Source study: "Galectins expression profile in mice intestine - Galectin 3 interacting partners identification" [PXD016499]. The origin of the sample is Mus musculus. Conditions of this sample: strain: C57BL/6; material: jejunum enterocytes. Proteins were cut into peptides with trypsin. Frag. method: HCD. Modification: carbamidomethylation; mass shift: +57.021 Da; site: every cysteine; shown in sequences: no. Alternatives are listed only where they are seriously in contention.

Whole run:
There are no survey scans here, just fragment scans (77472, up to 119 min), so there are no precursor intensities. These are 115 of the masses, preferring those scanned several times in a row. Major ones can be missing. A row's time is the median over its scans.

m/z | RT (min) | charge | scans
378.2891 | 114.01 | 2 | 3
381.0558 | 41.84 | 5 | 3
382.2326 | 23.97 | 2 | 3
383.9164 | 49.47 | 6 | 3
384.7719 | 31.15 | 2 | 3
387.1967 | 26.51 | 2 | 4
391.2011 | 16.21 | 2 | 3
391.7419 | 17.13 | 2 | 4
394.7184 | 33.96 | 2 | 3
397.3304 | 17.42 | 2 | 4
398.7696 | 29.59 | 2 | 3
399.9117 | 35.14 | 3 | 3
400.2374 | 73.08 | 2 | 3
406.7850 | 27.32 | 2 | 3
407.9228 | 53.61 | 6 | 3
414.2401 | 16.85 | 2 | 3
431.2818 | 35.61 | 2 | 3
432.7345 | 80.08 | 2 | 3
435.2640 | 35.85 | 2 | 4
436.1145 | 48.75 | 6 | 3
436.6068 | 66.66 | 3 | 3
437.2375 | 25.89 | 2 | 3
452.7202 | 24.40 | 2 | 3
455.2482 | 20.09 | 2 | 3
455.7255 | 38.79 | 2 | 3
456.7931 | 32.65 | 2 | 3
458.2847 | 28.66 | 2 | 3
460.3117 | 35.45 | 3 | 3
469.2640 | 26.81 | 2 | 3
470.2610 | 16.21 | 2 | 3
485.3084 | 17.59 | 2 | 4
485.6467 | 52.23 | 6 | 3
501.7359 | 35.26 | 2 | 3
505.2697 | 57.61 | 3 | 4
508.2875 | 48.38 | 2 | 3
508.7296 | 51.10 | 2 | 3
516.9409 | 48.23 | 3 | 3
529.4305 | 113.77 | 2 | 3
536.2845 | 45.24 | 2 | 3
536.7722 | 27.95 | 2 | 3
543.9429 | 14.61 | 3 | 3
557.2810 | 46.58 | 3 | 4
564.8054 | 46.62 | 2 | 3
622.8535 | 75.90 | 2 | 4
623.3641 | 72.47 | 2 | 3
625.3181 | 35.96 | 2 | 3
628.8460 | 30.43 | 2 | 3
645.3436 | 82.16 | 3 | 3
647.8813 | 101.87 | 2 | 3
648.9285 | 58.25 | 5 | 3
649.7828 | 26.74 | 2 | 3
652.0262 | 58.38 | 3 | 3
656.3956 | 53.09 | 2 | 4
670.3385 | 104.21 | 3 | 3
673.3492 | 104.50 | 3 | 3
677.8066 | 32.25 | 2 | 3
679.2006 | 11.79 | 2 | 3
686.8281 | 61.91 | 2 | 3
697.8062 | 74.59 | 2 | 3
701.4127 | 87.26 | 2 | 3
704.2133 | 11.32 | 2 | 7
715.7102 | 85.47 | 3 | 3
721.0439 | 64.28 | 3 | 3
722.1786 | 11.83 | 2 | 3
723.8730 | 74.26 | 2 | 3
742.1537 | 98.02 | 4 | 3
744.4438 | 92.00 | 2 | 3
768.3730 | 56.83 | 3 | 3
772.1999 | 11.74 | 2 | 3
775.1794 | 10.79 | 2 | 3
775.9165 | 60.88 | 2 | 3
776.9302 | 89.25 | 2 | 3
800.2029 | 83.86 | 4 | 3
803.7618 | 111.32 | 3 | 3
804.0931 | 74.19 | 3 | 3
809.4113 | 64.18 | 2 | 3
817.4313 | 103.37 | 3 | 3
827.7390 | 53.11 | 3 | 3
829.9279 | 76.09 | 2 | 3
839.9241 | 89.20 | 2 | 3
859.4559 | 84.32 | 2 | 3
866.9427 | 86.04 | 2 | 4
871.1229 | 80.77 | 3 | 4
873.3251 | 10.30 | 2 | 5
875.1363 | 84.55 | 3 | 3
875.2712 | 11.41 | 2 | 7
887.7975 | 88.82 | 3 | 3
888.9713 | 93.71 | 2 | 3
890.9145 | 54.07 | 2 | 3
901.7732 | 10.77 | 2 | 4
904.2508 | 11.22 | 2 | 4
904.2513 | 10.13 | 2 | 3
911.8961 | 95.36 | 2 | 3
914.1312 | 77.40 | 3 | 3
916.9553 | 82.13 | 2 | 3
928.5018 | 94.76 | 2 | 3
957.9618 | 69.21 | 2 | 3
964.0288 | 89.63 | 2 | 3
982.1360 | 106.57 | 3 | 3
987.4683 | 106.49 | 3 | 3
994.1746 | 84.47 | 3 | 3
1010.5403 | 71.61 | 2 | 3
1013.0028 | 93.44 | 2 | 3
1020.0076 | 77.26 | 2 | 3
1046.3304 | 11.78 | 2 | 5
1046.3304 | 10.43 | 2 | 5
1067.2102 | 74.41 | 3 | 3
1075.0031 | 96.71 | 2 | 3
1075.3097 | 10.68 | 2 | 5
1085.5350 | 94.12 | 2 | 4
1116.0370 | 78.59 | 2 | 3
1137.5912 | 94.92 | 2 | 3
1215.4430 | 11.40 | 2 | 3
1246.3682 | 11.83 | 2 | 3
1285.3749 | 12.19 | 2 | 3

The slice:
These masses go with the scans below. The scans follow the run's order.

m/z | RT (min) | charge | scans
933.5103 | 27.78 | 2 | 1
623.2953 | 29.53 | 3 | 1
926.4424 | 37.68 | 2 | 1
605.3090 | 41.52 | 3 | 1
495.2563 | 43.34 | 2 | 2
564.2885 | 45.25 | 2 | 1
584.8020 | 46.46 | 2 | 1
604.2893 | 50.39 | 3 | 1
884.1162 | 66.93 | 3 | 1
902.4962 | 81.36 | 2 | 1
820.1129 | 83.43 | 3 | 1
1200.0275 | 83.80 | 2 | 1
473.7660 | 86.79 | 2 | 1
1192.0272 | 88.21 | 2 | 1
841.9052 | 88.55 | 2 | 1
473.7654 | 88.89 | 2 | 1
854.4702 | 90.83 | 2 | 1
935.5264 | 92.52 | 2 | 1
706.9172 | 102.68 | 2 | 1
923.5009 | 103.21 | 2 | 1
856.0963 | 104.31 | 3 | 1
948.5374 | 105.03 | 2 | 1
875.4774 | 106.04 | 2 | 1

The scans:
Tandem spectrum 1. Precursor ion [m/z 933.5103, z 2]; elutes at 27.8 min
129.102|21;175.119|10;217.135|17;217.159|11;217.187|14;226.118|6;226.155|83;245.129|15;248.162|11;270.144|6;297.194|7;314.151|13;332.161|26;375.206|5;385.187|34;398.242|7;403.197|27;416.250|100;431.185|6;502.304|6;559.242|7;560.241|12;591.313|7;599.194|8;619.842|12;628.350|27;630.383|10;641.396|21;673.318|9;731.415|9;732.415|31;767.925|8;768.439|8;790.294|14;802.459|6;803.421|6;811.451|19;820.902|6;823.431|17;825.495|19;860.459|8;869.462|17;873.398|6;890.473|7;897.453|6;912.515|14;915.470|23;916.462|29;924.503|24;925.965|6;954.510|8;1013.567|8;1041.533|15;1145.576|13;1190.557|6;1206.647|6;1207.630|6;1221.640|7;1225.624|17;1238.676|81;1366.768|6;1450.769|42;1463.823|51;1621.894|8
Fragment assignments:
m/z 248.162: y(2)
m/z 416.250: y(4)
m/z 641.396: y(6)
m/z 825.495: y(8)
m/z 912.515: y(9)
m/z 1013.567: y(10)
m/z 1238.676: y(12)
m/z 619.842: y(12)^2+
m/z 1366.768: y(13)
m/z 1463.823: y(14)
m/z 732.415: y(14)^2+
m/z 767.925: y(15)^2+
m/z 1621.894: y(16)
m/z 811.451: y(16)^2+
m/z 245.129: b(2)
m/z 332.161: b(3)
m/z 403.197: b(4)
m/z 628.350: b(6)
m/z 954.510: b(9)
m/z 1041.533: b(10)
m/z 1225.624: b(12)
m/z 1450.769: b(14)
m/z 860.459: b(17)^2+
m/z 129.102: y(1)-H2O
m/z 398.242: y(4)-H2O
m/z 1221.640: y(12)-NH3
m/z 314.151: b(3)-H2O
m/z 385.187: b(4)-H2O
m/z 217.135: a(2)
m/z 375.206: a(4)
m/z 924.503: prec-H2O^2+
m/z 226.118: internal PQ
m/z 226.155: internal PK
m/z 270.144: internal PAT
m/z 297.194: internal APK
Peptide: PFSAPKPQTSPSPKPATK (very high)

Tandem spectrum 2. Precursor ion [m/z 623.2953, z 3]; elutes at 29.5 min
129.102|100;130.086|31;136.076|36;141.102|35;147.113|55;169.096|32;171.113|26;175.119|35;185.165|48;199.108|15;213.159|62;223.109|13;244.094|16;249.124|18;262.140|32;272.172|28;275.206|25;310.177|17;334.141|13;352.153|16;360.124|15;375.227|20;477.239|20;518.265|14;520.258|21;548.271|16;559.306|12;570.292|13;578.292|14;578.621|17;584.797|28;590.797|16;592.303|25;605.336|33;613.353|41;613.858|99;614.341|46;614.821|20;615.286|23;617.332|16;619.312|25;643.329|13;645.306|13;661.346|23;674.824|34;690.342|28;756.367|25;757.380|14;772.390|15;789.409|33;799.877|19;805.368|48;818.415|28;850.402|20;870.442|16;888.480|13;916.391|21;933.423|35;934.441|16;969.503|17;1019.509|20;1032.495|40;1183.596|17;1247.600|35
Fragment assignments:
m/z 147.113: y(1)
m/z 275.206: y(2)
m/z 661.346: y(5)
m/z 789.409: y(6)
m/z 888.480: y(7)
m/z 518.265: y(8)^2+
m/z 1247.600: y(10)
m/z 674.824: y(11)^2+
m/z 756.367: y(12)^2+
m/z 799.877: y(13)^2+
m/z 850.402: y(14)^2+
m/z 169.096: b(2)
m/z 129.102: y(1)-H2O
m/z 130.086: y(1)-NH3
m/z 643.329: y(5)-H2O
m/z 772.390: y(6)-NH3
m/z 1183.596: y(10)-CH4SO
m/z 615.286: y(10)-H2O^2+
m/z 141.102: a(2)
m/z 934.441: prec^2+
m/z 334.141: internal TSY-H2O
m/z 352.153: internal TSY
m/z 360.124: internal PDM[+15.9949]
m/z 136.076: immonium Y
Peptide: APTSYTPDM[+15.9949]VQEEQKK (very high)

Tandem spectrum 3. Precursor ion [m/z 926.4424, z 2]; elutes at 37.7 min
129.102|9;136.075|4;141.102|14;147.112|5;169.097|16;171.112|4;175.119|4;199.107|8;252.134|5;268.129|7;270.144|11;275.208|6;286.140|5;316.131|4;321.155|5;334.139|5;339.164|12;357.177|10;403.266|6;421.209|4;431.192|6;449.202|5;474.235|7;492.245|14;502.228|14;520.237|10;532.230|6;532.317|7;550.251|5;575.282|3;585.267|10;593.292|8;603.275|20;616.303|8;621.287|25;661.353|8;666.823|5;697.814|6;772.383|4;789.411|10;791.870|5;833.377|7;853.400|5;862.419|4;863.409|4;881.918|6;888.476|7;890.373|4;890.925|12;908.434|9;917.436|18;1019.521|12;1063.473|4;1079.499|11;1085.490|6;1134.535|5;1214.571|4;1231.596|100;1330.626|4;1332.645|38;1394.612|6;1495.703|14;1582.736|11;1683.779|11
Relative to scan 2, this peptide measures about 15.99 Da lighter. The peaks in common include scan 2's b(2), y(1), y(2), y(5), y(6) and y(7). Moved by the same mass, divided by the ion's charge: scan 2's y(10) to 1231.596, y(11)^2+ to 666.823, y(13)^2+ to 791.870.
Fragment assignments:
m/z 147.112: y(1)
m/z 275.208: y(2)
m/z 403.266: y(3)
m/z 661.353: y(5)
m/z 789.411: y(6)
m/z 888.476: y(7)
m/z 1019.521: y(8)
m/z 1134.535: y(9)
m/z 1231.596: y(10)
m/z 616.303: y(10)^2+
m/z 1332.645: y(11)
m/z 666.823: y(11)^2+
m/z 1495.703: y(12)
m/z 1582.736: y(13)
m/z 791.870: y(13)^2+
m/z 1683.779: y(14)
m/z 890.925: y(15)^2+
m/z 169.097: b(2)
m/z 270.144: b(3)
m/z 357.177: b(4)
m/z 520.237: b(5)
m/z 621.287: b(6)
m/z 833.377: b(8)
m/z 1063.473: b(10)
m/z 853.400: b(15)^2+
m/z 129.102: y(1)-H2O
m/z 772.383: y(6)-NH3
m/z 1214.571: y(10)-NH3
m/z 881.918: y(15)-H2O^2+
m/z 252.134: b(3)-H2O
m/z 339.164: b(4)-H2O
m/z 502.228: b(5)-H2O
m/z 603.275: b(6)-H2O
m/z 141.102: a(2)
m/z 492.245: a(5)
m/z 593.292: a(6)
m/z 917.436: prec-H2O^2+
m/z 171.112: internal PT-CO
m/z 199.107: internal PT
m/z 268.129: internal PTS-H2O
m/z 286.140: internal PTS
m/z 449.202: internal PTSY
m/z 550.251: internal PTSYT
m/z 136.075: immonium Y
Peptide: APTSYTPDMVQEEQKK (very high)

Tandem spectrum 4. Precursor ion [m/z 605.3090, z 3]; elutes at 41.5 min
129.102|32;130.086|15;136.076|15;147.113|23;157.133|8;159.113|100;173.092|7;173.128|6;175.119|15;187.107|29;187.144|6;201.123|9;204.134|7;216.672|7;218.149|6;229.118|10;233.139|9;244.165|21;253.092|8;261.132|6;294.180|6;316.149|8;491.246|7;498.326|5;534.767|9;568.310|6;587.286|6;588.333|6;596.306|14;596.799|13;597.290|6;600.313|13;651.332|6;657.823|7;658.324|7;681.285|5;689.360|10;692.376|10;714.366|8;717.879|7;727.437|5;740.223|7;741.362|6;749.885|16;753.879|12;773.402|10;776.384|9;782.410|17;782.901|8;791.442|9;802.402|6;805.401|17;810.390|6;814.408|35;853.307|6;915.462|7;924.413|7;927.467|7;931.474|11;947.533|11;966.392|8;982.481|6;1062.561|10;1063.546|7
Fragment assignments:
m/z 147.113: y(1)
m/z 692.376: y(5)
m/z 791.442: y(6)
m/z 947.533: y(8)
m/z 1062.561: y(9)
m/z 600.313: y(10)^2+
m/z 657.823: y(11)^2+
m/z 714.366: y(12)^2+
m/z 749.885: y(13)^2+
m/z 814.408: y(14)^2+
m/z 187.107: b(2)
m/z 316.149: b(3)
m/z 129.102: y(1)-H2O
m/z 130.086: y(1)-NH3
m/z 568.310: y(10)-CH4SO^2+
m/z 782.410: y(14)-CH4SO^2+
m/z 805.401: y(14)-H2O^2+
m/z 597.290: b(6)-H2O
m/z 159.113: a(2)
m/z 201.123: internal VE-CO
m/z 229.118: internal VE
m/z 253.092: internal DH
m/z 658.324: y(11)^2+ iso1
Peptide: SVEALDHDGVVEM[+15.9949]IRK (very high)

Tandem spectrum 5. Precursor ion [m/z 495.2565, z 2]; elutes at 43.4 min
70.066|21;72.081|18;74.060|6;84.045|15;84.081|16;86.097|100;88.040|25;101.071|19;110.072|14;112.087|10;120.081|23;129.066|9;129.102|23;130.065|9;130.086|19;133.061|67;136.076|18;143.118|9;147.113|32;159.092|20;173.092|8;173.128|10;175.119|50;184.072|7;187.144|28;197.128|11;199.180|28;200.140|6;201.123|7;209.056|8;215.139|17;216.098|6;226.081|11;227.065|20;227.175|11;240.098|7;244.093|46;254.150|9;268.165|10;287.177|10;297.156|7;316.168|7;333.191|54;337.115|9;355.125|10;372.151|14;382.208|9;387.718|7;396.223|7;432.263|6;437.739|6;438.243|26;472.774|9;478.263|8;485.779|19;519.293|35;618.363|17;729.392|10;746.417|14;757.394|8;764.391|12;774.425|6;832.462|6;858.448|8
Fragment assignments:
m/z 147.113: y(1)
m/z 333.191: y(2)
m/z 432.263: y(3)
m/z 519.293: y(4)
m/z 618.363: y(5)
m/z 746.417: y(6)
m/z 437.739: y(7)^2+
m/z 244.093: b(2)
m/z 372.151: b(3)
m/z 129.102: y(1)-H2O
m/z 130.086: y(1)-NH3
m/z 316.168: y(2)-NH3
m/z 729.392: y(6)-NH3
m/z 226.081: b(2)-H2O
m/z 227.065: b(2)-NH3
m/z 355.125: b(3)-NH3
m/z 88.040: a(1)
m/z 216.098: a(2)
m/z 72.081: immonium V
m/z 84.045: immonium Q-NH3
m/z 84.081: immonium K-NH3
m/z 101.071: immonium Q
m/z 159.092: immonium W
Peptide: DQQVSVWK (very high)

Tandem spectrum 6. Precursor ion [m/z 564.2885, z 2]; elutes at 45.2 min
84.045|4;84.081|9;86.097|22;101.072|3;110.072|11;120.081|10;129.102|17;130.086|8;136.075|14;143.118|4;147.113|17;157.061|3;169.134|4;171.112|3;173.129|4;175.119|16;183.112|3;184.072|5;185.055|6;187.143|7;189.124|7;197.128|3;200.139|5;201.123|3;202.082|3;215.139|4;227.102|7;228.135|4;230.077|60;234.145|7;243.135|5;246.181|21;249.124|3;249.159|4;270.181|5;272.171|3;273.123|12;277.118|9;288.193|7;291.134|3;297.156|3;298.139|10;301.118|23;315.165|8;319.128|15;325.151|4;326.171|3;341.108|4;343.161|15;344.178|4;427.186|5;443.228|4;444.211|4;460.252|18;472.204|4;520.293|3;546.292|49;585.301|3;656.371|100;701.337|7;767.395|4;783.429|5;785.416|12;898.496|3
Fragment assignments:
m/z 175.119: y(1)
m/z 460.252: y(4)
m/z 656.371: y(6)
m/z 785.416: y(7)
m/z 898.496: y(8)
m/z 230.077: b(2)
m/z 343.161: b(3)
m/z 472.204: b(4)
m/z 443.228: y(4)-NH3
m/z 325.151: b(3)-H2O
m/z 202.082: a(2)
m/z 315.165: a(3)
m/z 444.211: a(4)
m/z 169.134: internal PV-CO
m/z 197.128: internal PV
m/z 215.139: internal LE-CO
m/z 227.102: internal EP
m/z 243.135: internal LE
m/z 326.171: internal EPV
m/z 84.045: immonium E-H2O
m/z 86.097: immonium L/I
Peptide: NN[+0.9840]LEPVPSTR (low); or N[+0.9840]NLEPVPSTR (very low)

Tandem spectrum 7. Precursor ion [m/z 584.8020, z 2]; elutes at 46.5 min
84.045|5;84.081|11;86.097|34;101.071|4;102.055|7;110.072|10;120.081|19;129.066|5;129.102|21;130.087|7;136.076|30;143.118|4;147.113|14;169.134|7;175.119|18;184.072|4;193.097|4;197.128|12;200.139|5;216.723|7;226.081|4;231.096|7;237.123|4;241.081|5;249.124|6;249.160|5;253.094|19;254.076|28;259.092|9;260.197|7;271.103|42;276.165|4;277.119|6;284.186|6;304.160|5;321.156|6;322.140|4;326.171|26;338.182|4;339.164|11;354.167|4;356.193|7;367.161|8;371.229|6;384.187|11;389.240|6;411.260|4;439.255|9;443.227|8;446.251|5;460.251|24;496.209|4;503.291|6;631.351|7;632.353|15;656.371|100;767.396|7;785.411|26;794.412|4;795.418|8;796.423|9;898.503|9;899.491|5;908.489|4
Fragment assignments:
m/z 175.119: y(1)
m/z 276.165: y(2)
m/z 460.251: y(4)
m/z 656.371: y(6)
m/z 785.411: y(7)
m/z 898.503: y(8)
m/z 271.103: b(2)
m/z 384.187: b(3)
m/z 443.227: y(4)-NH3
m/z 767.396: y(7)-H2O
m/z 253.094: b(2)-H2O
m/z 254.076: b(2)-NH3
m/z 367.161: b(3)-NH3
m/z 496.209: b(4)-NH3
m/z 129.066: a(1)
m/z 356.193: a(3)
m/z 169.134: internal PV-CO
m/z 197.128: internal PV
m/z 326.171: internal EPV
m/z 439.255: internal LEPV
m/z 84.045: immonium E-H2O
m/z 86.097: immonium L/I
m/z 102.055: immonium E
Peptide: [+42.0106]-NNLEPVPSTR (low)

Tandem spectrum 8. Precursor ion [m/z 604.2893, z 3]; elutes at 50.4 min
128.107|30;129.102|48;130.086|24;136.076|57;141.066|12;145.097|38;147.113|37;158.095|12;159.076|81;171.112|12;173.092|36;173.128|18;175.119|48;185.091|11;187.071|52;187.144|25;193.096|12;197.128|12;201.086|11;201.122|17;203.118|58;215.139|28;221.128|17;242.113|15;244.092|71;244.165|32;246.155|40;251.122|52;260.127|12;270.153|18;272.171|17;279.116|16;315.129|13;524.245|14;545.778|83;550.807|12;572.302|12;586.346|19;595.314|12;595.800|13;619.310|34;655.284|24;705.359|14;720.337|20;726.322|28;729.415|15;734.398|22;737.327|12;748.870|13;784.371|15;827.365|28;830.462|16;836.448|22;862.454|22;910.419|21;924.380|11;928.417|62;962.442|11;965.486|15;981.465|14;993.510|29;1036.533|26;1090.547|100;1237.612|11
Fragment assignments:
m/z 147.113: y(1)
m/z 734.398: y(6)
m/z 862.454: y(7)
m/z 1090.547: y(9)
m/z 545.778: y(9)^2+
m/z 1237.612: y(10)
m/z 619.310: y(10)^2+
m/z 705.359: y(12)^2+
m/z 748.870: y(13)^2+
m/z 187.071: b(2)
m/z 244.092: b(3)
m/z 315.129: b(4)
m/z 129.102: y(1)-H2O
m/z 130.086: y(1)-NH3
m/z 159.076: a(2)
Peptide: DAGASATFPMQCSALRK (very high)

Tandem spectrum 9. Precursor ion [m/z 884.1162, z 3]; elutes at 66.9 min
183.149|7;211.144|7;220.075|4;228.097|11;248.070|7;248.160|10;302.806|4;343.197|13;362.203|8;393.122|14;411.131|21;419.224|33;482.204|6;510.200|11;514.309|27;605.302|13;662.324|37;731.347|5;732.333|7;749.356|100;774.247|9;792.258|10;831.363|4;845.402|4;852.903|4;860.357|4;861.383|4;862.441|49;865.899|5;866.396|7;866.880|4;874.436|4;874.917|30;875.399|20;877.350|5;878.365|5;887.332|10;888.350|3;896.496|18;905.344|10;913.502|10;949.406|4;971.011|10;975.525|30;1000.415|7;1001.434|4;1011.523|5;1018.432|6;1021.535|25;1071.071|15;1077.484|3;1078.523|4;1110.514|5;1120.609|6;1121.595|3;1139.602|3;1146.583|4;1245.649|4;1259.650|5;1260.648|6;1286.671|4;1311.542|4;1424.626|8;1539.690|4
Fragment assignments:
m/z 514.309: y(4)
m/z 896.496: y(8)
m/z 1011.523: y(9)
m/z 1139.602: y(10)
m/z 1286.671: y(11)
m/z 913.502: y(17)^2+
m/z 971.011: y(18)^2+
m/z 1021.535: y(19)^2+
m/z 1071.071: y(20)^2+
m/z 1120.609: y(21)^2+
m/z 1245.649: y(23)^2+
m/z 248.070: b(2)
m/z 411.131: b(3)
m/z 510.200: b(4)
m/z 1121.595: y(10)-H2O
m/z 393.122: b(3)-H2O
m/z 220.075: a(2)
m/z 482.204: a(4)
Peptide: CSYVVTN[+0.9840]GLGVNVFKDPVADPNKR (very high)

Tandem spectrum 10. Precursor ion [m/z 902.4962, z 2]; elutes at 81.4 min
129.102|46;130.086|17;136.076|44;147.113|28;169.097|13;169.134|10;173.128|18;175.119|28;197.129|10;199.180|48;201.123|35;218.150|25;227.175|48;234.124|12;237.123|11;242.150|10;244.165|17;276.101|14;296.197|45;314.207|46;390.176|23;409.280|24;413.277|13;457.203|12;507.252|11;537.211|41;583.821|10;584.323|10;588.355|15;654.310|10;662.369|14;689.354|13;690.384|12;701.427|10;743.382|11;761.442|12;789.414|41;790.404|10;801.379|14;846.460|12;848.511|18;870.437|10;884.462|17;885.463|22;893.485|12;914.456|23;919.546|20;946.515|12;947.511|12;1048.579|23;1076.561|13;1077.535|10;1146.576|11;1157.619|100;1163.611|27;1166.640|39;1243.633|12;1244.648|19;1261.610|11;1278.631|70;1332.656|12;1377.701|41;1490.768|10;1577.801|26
Fragment assignments:
m/z 147.113: y(1)
m/z 218.150: y(2)
m/z 588.355: y(5)
m/z 701.427: y(6)
m/z 848.511: y(7)
m/z 919.546: y(8)
m/z 1048.579: y(9)
m/z 1163.611: y(10)
m/z 1278.631: y(11)
m/z 1377.701: y(12)
m/z 689.354: y(12)^2+
m/z 1490.768: y(13)
m/z 1577.801: y(14)
m/z 789.414: y(14)^2+
m/z 227.175: b(2)
m/z 314.207: b(3)
m/z 885.463: b(8)
m/z 129.102: y(1)-H2O
m/z 130.086: y(1)-NH3
m/z 201.123: y(2)-NH3
m/z 1146.576: y(10)-NH3
m/z 1261.610: y(11)-NH3
m/z 296.197: b(3)-H2O
m/z 409.280: b(4)-H2O
m/z 199.180: a(2)
m/z 893.485: prec-H2O^2+
m/z 413.277: internal LSLV
Peptide: LLSLVDDEAFIRDVAK (very high)

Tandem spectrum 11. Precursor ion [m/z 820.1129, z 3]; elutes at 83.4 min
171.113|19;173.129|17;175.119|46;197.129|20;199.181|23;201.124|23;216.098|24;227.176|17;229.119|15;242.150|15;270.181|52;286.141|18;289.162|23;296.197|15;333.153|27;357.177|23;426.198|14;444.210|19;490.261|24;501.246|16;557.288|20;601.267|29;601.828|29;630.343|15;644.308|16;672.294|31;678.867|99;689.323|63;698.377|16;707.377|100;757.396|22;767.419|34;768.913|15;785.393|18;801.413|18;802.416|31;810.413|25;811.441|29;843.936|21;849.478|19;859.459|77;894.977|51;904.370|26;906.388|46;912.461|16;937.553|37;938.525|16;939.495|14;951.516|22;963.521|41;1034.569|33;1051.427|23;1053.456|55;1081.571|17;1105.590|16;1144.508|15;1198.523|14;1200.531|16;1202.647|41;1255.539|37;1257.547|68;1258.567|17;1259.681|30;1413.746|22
Fragment assignments:
m/z 767.419: y(13)^2+
m/z 859.459: y(15)^2+
m/z 894.977: y(16)^2+
m/z 951.516: y(17)^2+
m/z 216.098: b(2)
m/z 444.210: b(4)
m/z 557.288: b(5)
m/z 802.416: y(14)-NH3^2+
m/z 426.198: b(4)-H2O
Peptide: NTLDLIAPSPADVQHWVQGLRK (high)

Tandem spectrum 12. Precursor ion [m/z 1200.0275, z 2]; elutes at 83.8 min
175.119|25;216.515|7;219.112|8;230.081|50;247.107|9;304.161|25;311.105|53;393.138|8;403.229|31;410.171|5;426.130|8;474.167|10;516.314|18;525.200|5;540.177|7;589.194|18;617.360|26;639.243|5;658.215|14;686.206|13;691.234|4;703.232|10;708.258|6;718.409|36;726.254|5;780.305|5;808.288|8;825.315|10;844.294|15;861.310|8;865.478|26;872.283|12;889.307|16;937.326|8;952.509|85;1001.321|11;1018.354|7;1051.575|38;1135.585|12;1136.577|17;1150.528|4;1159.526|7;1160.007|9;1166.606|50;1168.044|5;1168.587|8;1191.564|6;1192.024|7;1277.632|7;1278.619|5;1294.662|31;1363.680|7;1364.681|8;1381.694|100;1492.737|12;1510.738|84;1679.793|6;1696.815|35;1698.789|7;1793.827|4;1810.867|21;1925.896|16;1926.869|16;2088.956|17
Fragment assignments:
m/z 175.119: y(1)
m/z 304.161: y(2)
m/z 403.229: y(3)
m/z 516.314: y(4)
m/z 617.360: y(5)
m/z 718.409: y(6)
m/z 865.478: y(7)
m/z 952.509: y(8)
m/z 1051.575: y(9)
m/z 1166.606: y(10)
m/z 1294.662: y(11)
m/z 1381.694: y(12)
m/z 1510.738: y(13)
m/z 1696.815: y(14)
m/z 1810.867: y(15)
m/z 1925.896: y(16)
m/z 2088.956: y(17)
m/z 311.105: b(2)
m/z 474.167: b(3)
m/z 589.194: b(4)
m/z 703.232: b(5)
m/z 1018.354: b(7)
m/z 1277.632: y(11)-NH3
m/z 1363.680: y(12)-H2O
m/z 1364.681: y(12)-NH3
m/z 1492.737: y(13)-H2O
m/z 1679.793: y(14)-NH3
m/z 1793.827: y(15)-NH3
m/z 247.107: b(2)-CH4SO
m/z 410.171: b(3)-CH4SO
m/z 525.200: b(4)-CH4SO
m/z 639.243: b(5)-CH4SO
m/z 686.206: b(5)-NH3
m/z 825.315: b(6)-CH4SO
m/z 872.283: b(6)-NH3
m/z 393.138: internal YDN
m/z 426.130: internal M[+15.9949]YD
m/z 540.177: internal M[+15.9949]YDN
Peptide: YM[+15.9949]YDNWESQDVSFTTLVER (very high)

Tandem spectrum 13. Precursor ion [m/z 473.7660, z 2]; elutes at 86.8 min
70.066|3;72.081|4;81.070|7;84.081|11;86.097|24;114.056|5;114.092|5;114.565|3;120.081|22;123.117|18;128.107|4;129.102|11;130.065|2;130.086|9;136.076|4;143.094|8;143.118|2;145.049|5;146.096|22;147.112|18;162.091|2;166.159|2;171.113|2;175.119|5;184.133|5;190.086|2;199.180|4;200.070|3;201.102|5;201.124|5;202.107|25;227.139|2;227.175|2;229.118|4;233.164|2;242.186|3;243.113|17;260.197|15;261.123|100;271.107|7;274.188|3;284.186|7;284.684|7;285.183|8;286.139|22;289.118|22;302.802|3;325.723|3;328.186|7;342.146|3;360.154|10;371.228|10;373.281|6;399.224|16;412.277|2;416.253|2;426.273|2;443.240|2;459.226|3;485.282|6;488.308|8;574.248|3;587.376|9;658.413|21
Fragment assignments:
m/z 147.112: y(1)
m/z 260.197: y(2)
m/z 373.281: y(3)
m/z 488.308: y(4)
m/z 587.376: y(5)
m/z 658.413: y(6)
m/z 289.118: b(2)
m/z 360.154: b(3)
m/z 459.226: b(4)
m/z 574.248: b(5)
m/z 129.102: y(1)-H2O
m/z 130.086: y(1)-NH3
m/z 242.186: y(2)-H2O
m/z 271.107: b(2)-H2O
m/z 342.146: b(3)-H2O
m/z 114.056: a(1)
m/z 261.123: a(2)
m/z 143.118: internal AV-CO
m/z 171.113: internal AV
m/z 199.180: internal II-CO
m/z 201.124: internal DI-CO
m/z 227.175: internal II
m/z 229.118: internal DI
m/z 286.139: internal AVD
m/z 328.186: internal VDI
m/z 399.224: internal AVDI
m/z 72.081: immonium V
m/z 84.081: immonium K-NH3
m/z 86.097: immonium L/I
m/z 120.081: immonium F
Peptide: [+26.0157]-DFAVDIIK (moderate)

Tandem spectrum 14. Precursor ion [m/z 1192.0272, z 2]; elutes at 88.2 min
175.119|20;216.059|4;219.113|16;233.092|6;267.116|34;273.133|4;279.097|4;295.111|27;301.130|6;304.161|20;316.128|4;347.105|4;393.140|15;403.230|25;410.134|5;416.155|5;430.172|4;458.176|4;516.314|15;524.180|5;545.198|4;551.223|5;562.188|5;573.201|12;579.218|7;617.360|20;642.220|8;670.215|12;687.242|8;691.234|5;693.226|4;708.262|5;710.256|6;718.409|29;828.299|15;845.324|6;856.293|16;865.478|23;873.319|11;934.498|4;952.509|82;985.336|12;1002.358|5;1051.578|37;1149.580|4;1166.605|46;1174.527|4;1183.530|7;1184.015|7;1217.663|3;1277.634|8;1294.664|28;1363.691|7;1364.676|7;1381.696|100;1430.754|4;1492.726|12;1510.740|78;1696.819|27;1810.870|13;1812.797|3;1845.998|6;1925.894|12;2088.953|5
Compared with scan 12, the neutral mass is about 16.00 Da lighter. Recurring here: that scan's y(10), y(11), y(12), y(13), y(14), y(15), y(16) and y(17). Shifted by that mass: scan 12's b(2) to 295.111, b(3) to 458.176, b(4) to 573.201, b(5) to 687.242, b(7) to 1002.358.
Fragment assignments:
m/z 175.119: y(1)
m/z 304.161: y(2)
m/z 403.230: y(3)
m/z 516.314: y(4)
m/z 617.360: y(5)
m/z 718.409: y(6)
m/z 865.478: y(7)
m/z 952.509: y(8)
m/z 1051.578: y(9)
m/z 1166.605: y(10)
m/z 1294.664: y(11)
m/z 1381.696: y(12)
m/z 1510.740: y(13)
m/z 1696.819: y(14)
m/z 1810.870: y(15)
m/z 1925.894: y(16)
m/z 2088.953: y(17)
m/z 295.111: b(2)
m/z 458.176: b(3)
m/z 573.201: b(4)
m/z 687.242: b(5)
m/z 873.319: b(6)
m/z 1002.358: b(7)
m/z 934.498: y(8)-H2O
m/z 1149.580: y(10)-NH3
m/z 1277.634: y(11)-NH3
m/z 1363.691: y(12)-H2O
m/z 1364.676: y(12)-NH3
m/z 1492.726: y(13)-H2O
m/z 670.215: b(5)-NH3
m/z 856.293: b(6)-NH3
m/z 985.336: b(7)-NH3
m/z 267.116: a(2)
m/z 845.324: a(6)
m/z 273.133: internal NW-CO
m/z 279.097: internal YD
m/z 301.130: internal NW
m/z 316.128: internal WE
m/z 393.140: internal YDN
m/z 416.155: internal DNW
m/z 430.172: internal NWE
m/z 524.180: internal MYDN
m/z 545.198: internal DNWE
m/z 579.218: internal YDNW
Peptide: YMYDNWESQDVSFTTLVER (very high)

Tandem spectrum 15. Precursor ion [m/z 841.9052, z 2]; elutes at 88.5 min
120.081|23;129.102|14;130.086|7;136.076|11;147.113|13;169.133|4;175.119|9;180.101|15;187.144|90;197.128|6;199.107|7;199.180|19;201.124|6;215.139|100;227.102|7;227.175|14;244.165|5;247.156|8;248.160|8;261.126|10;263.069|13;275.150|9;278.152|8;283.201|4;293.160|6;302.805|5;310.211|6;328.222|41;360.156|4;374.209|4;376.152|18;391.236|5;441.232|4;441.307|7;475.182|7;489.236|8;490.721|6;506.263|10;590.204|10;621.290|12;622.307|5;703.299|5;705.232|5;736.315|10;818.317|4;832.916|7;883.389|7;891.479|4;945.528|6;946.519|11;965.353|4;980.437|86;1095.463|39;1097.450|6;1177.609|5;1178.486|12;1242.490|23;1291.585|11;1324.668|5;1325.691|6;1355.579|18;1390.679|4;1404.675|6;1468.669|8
Fragment assignments:
m/z 147.113: y(1)
m/z 278.152: y(2)
m/z 391.236: y(3)
m/z 506.263: y(4)
m/z 621.290: y(5)
m/z 736.315: y(6)
m/z 883.389: y(7)
m/z 980.437: y(8)
m/z 490.721: y(8)^2+
m/z 1095.463: y(9)
m/z 1242.490: y(10)
m/z 1355.579: y(11)
m/z 1468.669: y(12)
m/z 215.139: b(2)
m/z 328.222: b(3)
m/z 441.307: b(4)
m/z 129.102: y(1)-H2O
m/z 130.086: y(1)-NH3
m/z 261.126: y(2)-NH3
m/z 374.209: y(3)-NH3
m/z 489.236: y(4)-NH3
m/z 1291.585: y(11)-CH4SO
m/z 1404.675: y(12)-CH4SO
m/z 197.128: b(2)-H2O
m/z 310.211: b(3)-H2O
m/z 187.144: a(2)
m/z 199.180: internal II-CO
m/z 227.175: internal II
m/z 263.069: internal M[+15.9949]D
m/z 360.156: internal DPF
m/z 376.152: internal LM[+15.9949]D
m/z 475.182: internal DPFD
m/z 590.204: internal PFDDD
m/z 120.081: immonium F
Peptide: TIILM[+15.9949]DPFDDDLMK (very high)

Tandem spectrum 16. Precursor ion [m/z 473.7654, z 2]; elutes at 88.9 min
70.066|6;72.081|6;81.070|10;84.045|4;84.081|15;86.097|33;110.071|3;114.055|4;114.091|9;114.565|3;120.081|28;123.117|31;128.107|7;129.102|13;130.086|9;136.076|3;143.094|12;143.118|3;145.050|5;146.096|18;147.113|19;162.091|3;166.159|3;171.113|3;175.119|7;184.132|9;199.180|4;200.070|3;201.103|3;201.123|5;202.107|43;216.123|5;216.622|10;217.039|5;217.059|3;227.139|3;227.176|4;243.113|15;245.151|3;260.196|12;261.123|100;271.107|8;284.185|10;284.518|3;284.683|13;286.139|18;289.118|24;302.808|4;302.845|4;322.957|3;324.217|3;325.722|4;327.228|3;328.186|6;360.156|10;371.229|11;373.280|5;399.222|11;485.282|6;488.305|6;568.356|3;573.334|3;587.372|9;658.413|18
Fragment assignments:
m/z 147.113: y(1)
m/z 260.196: y(2)
m/z 373.280: y(3)
m/z 488.305: y(4)
m/z 587.372: y(5)
m/z 658.413: y(6)
m/z 289.118: b(2)
m/z 360.156: b(3)
m/z 129.102: y(1)-H2O
m/z 130.086: y(1)-NH3
m/z 271.107: b(2)-H2O
m/z 114.055: a(1)
m/z 261.123: a(2)
m/z 143.118: internal AV-CO
m/z 171.113: internal AV
m/z 199.180: internal II-CO
m/z 227.176: internal II
m/z 286.139: internal AVD
m/z 328.186: internal VDI
m/z 399.222: internal AVDI
m/z 72.081: immonium V
m/z 84.081: immonium K-NH3
m/z 86.097: immonium L/I
m/z 120.081: immonium F
Peptide: [+26.0157]-DFAVDIIK (moderate)

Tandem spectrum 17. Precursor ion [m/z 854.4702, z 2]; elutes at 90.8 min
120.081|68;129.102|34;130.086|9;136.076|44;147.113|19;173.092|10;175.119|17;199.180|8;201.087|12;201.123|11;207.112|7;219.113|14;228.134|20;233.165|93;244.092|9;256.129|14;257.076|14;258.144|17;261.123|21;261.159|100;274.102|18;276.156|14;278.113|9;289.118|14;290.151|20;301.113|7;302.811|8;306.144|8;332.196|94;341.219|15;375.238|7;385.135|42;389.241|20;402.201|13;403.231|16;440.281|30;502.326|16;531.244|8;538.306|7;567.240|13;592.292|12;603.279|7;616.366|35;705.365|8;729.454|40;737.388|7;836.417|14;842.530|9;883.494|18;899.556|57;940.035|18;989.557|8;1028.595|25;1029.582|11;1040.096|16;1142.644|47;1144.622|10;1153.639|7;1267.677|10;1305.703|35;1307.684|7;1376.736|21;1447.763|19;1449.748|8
Fragment assignments:
m/z 147.113: y(1)
m/z 276.156: y(2)
m/z 389.241: y(3)
m/z 502.326: y(4)
m/z 616.366: y(5)
m/z 729.454: y(6)
m/z 842.530: y(7)
m/z 899.556: y(8)
m/z 1028.595: y(9)
m/z 1142.644: y(10)
m/z 1305.703: y(11)
m/z 1376.736: y(12)
m/z 1447.763: y(13)
m/z 261.159: b(2)
m/z 332.196: b(3)
m/z 403.231: b(4)
m/z 129.102: y(1)-H2O
m/z 130.086: y(1)-NH3
m/z 258.144: y(2)-H2O
m/z 233.165: a(2)
m/z 375.238: a(4)
m/z 219.113: internal FA
m/z 228.134: internal IN
m/z 244.092: internal NE
m/z 278.113: internal YN
m/z 290.151: internal FAA
m/z 301.113: internal NEG
m/z 306.144: internal AAY
m/z 341.219: internal IIN
m/z 120.081: immonium F
m/z 136.076: immonium Y
Peptide: LFAAYNEGIINLLEK (very high)

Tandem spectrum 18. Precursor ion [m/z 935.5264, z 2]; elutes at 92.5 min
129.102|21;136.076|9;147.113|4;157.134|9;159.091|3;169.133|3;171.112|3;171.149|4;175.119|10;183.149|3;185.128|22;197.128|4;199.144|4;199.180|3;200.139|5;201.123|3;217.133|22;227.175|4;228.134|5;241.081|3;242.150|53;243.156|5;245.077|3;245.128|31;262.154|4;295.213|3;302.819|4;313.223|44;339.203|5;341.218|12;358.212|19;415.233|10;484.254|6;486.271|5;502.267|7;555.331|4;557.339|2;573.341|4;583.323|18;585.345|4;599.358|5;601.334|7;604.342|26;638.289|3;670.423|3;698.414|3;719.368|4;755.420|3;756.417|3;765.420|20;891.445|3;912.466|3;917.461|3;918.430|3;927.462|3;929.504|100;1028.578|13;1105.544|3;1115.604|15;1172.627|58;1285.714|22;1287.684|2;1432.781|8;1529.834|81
Fragment assignments:
m/z 175.119: y(1)
m/z 604.342: y(5)
m/z 719.368: y(6)
m/z 929.504: y(8)
m/z 1028.578: y(9)
m/z 1115.604: y(10)
m/z 1172.627: y(11)
m/z 1285.714: y(12)
m/z 1432.781: y(13)
m/z 1529.834: y(14)
m/z 765.420: y(14)^2+
m/z 185.128: b(2)
m/z 242.150: b(3)
m/z 341.218: b(4)
m/z 585.345: b(6)
m/z 756.417: y(14)-H2O^2+
m/z 157.134: a(2)
m/z 313.223: a(4)
m/z 169.133: internal VP-CO
m/z 171.112: internal LG
m/z 197.128: internal VP
m/z 217.133: internal PF-CO
m/z 228.134: internal AGV
m/z 245.128: internal PF
m/z 358.212: internal PFL
m/z 415.233: internal PFLG
m/z 502.267: internal PFLGS
m/z 601.334: internal PFLGSV
Peptide: LAGVPFLGSVPLDSQLTR (very high)

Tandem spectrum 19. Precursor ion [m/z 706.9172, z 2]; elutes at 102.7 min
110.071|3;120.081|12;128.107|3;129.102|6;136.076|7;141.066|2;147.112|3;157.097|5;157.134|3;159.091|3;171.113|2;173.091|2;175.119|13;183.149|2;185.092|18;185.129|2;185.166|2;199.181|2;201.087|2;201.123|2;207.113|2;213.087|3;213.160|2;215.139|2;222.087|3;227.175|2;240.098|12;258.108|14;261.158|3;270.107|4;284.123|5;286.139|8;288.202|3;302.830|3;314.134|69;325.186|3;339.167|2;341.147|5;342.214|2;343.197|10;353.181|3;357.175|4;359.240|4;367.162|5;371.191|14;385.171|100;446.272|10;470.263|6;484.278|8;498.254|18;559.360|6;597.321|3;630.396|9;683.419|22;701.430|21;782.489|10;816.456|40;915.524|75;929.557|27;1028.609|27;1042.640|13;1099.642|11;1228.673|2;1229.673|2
Fragment assignments:
m/z 175.119: y(1)
m/z 359.240: y(3)
m/z 683.419: y(6)
m/z 342.214: y(6)^2+
m/z 782.489: y(7)
m/z 929.557: y(8)
m/z 1042.640: y(9)
m/z 201.087: b(2)
m/z 258.108: b(3)
m/z 371.191: b(4)
m/z 484.278: b(5)
m/z 240.098: b(3)-H2O
m/z 353.181: b(4)-H2O
m/z 173.091: a(2)
m/z 343.197: a(4)
m/z 325.186: internal PNI
m/z 120.081: immonium F
Peptide: [+42.0106]-ASGLLFVPNILAR (high)

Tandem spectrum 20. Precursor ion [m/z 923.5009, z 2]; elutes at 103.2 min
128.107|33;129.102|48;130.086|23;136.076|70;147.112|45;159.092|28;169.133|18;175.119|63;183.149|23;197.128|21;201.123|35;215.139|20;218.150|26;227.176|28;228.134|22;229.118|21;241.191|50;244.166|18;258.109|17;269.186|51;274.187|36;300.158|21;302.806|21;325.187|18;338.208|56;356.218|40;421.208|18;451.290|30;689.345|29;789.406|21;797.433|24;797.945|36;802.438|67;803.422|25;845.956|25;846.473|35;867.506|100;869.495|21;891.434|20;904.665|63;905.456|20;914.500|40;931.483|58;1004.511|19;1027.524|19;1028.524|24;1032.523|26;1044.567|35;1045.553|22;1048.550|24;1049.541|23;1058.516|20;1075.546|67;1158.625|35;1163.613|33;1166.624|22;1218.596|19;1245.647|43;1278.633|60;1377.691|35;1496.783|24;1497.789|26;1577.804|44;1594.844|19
Relative to scan 10, this peptide measures about 42.01 Da heavier. Recurring here: scan 10's y(1), y(2), y(10), y(11), y(12), y(12)^2+, y(14) and y(14)^2+. Moved by the same mass: scan 10's b(2) to 269.186, b(3) to 356.218.
Fragment assignments:
m/z 147.112: y(1)
m/z 218.150: y(2)
m/z 1163.613: y(10)
m/z 1278.633: y(11)
m/z 1377.691: y(12)
m/z 689.345: y(12)^2+
m/z 1577.804: y(14)
m/z 789.406: y(14)^2+
m/z 845.956: y(15)^2+
m/z 269.186: b(2)
m/z 356.218: b(3)
m/z 129.102: y(1)-H2O
m/z 130.086: y(1)-NH3
m/z 201.123: y(2)-NH3
m/z 338.208: b(3)-H2O
m/z 451.290: b(4)-H2O
m/z 128.107: a(1)
m/z 241.191: a(2)
m/z 914.500: prec-H2O^2+
Peptide: [+42.0106]-LLSLVDDEAFIRDVAK (high)

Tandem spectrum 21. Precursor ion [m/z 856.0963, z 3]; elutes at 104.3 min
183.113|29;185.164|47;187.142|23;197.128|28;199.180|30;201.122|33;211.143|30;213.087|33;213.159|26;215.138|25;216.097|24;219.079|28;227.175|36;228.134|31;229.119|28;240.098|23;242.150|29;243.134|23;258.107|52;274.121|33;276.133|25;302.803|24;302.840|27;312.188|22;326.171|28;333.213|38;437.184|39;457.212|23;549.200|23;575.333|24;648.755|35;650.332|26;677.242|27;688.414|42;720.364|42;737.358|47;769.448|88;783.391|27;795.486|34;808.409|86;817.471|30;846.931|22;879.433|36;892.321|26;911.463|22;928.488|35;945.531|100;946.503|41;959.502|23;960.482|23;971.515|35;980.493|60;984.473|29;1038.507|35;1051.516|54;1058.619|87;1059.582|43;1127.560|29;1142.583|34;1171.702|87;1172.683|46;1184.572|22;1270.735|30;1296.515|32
Fragment assignments:
m/z 333.213: y(3)
m/z 575.333: y(5)
m/z 688.414: y(6)
m/z 817.471: y(7)
m/z 945.531: y(8)
m/z 1058.619: y(9)
m/z 1171.702: y(10)
m/z 219.079: b(2)
m/z 549.200: b(5)
m/z 1296.515: b(12)
m/z 215.138: y(4)-NH3^2+
m/z 928.488: y(8)-NH3
m/z 216.097: internal GAS
Peptide: AM[+15.9949]SQDGASQFQEVILQELELSVK (high)

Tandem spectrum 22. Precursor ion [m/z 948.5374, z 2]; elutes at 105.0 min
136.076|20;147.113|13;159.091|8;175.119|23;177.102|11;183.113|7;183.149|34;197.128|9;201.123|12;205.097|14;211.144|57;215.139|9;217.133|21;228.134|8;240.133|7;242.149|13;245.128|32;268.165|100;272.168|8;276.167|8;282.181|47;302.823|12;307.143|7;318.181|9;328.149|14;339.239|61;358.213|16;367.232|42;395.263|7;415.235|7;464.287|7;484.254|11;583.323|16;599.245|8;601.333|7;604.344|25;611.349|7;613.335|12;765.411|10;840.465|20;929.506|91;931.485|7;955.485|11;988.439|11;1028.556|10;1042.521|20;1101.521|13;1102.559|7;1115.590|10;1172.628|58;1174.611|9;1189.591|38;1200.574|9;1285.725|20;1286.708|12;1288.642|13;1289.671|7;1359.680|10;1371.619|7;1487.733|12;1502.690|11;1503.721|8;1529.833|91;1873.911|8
Against scan 18, the neutral mass is about 26.02 Da heavier. The peaks in common include scan 18's y(1), y(5), y(8), y(11), y(14) and y(14)^2+. Moved by the same mass: scan 18's b(2) to 211.144, b(3) to 268.165, b(4) to 367.232.
Fragment assignments:
m/z 175.119: y(1)
m/z 276.167: y(2)
m/z 604.344: y(5)
m/z 929.506: y(8)
m/z 1172.628: y(11)
m/z 1529.833: y(14)
m/z 765.411: y(14)^2+
m/z 211.144: b(2)
m/z 268.165: b(3)
m/z 367.232: b(4)
m/z 464.287: b(5)
m/z 611.349: b(6)
m/z 183.149: a(2)
m/z 339.239: a(4)
m/z 197.128: internal VP
m/z 215.139: internal LT
m/z 217.133: internal PF-CO
m/z 228.134: internal AGV
m/z 242.149: internal QL
m/z 245.128: internal PF
m/z 318.181: internal FLG
m/z 358.213: internal PFL
m/z 415.235: internal PFLG
m/z 601.333: internal PFLGSV
Peptide: [+26.0157]-LAGVPFLGSVPLDSQLTR (high)

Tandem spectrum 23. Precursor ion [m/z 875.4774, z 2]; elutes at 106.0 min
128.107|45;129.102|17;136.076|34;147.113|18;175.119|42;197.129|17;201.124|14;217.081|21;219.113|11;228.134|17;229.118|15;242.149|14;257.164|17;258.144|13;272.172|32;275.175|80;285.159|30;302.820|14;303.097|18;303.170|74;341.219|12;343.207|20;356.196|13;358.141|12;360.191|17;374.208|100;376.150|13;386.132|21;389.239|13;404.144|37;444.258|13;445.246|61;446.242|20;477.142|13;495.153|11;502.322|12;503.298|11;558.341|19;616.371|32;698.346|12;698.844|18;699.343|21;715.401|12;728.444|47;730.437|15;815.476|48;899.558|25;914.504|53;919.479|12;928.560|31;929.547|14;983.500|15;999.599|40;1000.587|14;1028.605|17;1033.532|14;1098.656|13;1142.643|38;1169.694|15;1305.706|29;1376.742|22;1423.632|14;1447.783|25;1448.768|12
Compared with scan 17, this peptide measures about 42.01 Da heavier. Recurring here: that scan's y(4), y(5), y(8), y(9), y(10), y(11), y(12) and y(13). Moved by the same mass: scan 17's b(2) to 303.170, b(3) to 374.208, b(4) to 445.246.
Fragment assignments:
m/z 147.113: y(1)
m/z 389.239: y(3)
m/z 502.322: y(4)
m/z 616.371: y(5)
m/z 899.558: y(8)
m/z 1028.605: y(9)
m/z 1142.643: y(10)
m/z 1305.706: y(11)
m/z 1376.742: y(12)
m/z 1447.783: y(13)
m/z 303.170: b(2)
m/z 374.208: b(3)
m/z 445.246: b(4)
m/z 129.102: y(1)-H2O
m/z 258.144: y(2)-H2O
m/z 285.159: b(2)-H2O
m/z 356.196: b(3)-H2O
m/z 128.107: a(1)
m/z 275.175: a(2)
m/z 219.113: internal FA
m/z 228.134: internal IN
m/z 341.219: internal IIN
m/z 136.076: immonium Y
Peptide: [+42.0106]-LFAAYNEGIINLLEK (moderate)

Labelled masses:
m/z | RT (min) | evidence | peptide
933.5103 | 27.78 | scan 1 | PFSAPKPQTSPSPKPATK
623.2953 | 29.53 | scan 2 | APTSYTPDM[+15.9949]VQEEQKK
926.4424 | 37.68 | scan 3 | APTSYTPDMVQEEQKK
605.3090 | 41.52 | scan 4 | SVEALDHDGVVEM[+15.9949]IRK
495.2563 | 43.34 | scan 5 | DQQVSVWK
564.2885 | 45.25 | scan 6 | NN[+0.9840]LEPVPSTR (site uncertain)
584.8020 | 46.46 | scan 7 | [+42.0106]-NNLEPVPSTR (uncertain)
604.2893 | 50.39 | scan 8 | DAGASATFPMQCSALRK
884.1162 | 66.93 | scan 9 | CSYVVTN[+0.9840]GLGVNVFKDPVADPNKR
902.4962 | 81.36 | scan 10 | LLSLVDDEAFIRDVAK
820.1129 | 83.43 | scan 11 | NTLDLIAPSPADVQHWVQGLRK
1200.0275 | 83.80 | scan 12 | YM[+15.9949]YDNWESQDVSFTTLVER
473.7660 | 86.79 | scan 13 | [+26.0157]-DFAVDIIK (uncertain)
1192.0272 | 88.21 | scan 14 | YMYDNWESQDVSFTTLVER
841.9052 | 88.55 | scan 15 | TIILM[+15.9949]DPFDDDLMK
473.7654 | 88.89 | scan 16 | [+26.0157]-DFAVDIIK (uncertain)
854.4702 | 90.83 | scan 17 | LFAAYNEGIINLLEK
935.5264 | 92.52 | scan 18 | LAGVPFLGSVPLDSQLTR
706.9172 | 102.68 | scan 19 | [+42.0106]-ASGLLFVPNILAR
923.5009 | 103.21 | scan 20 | [+42.0106]-LLSLVDDEAFIRDVAK
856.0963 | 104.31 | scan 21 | AM[+15.9949]SQDGASQFQEVILQELELSVK
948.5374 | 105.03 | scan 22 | [+26.0157]-LAGVPFLGSVPLDSQLTR
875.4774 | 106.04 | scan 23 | [+42.0106]-LFAAYNEGIINLLEK (uncertain)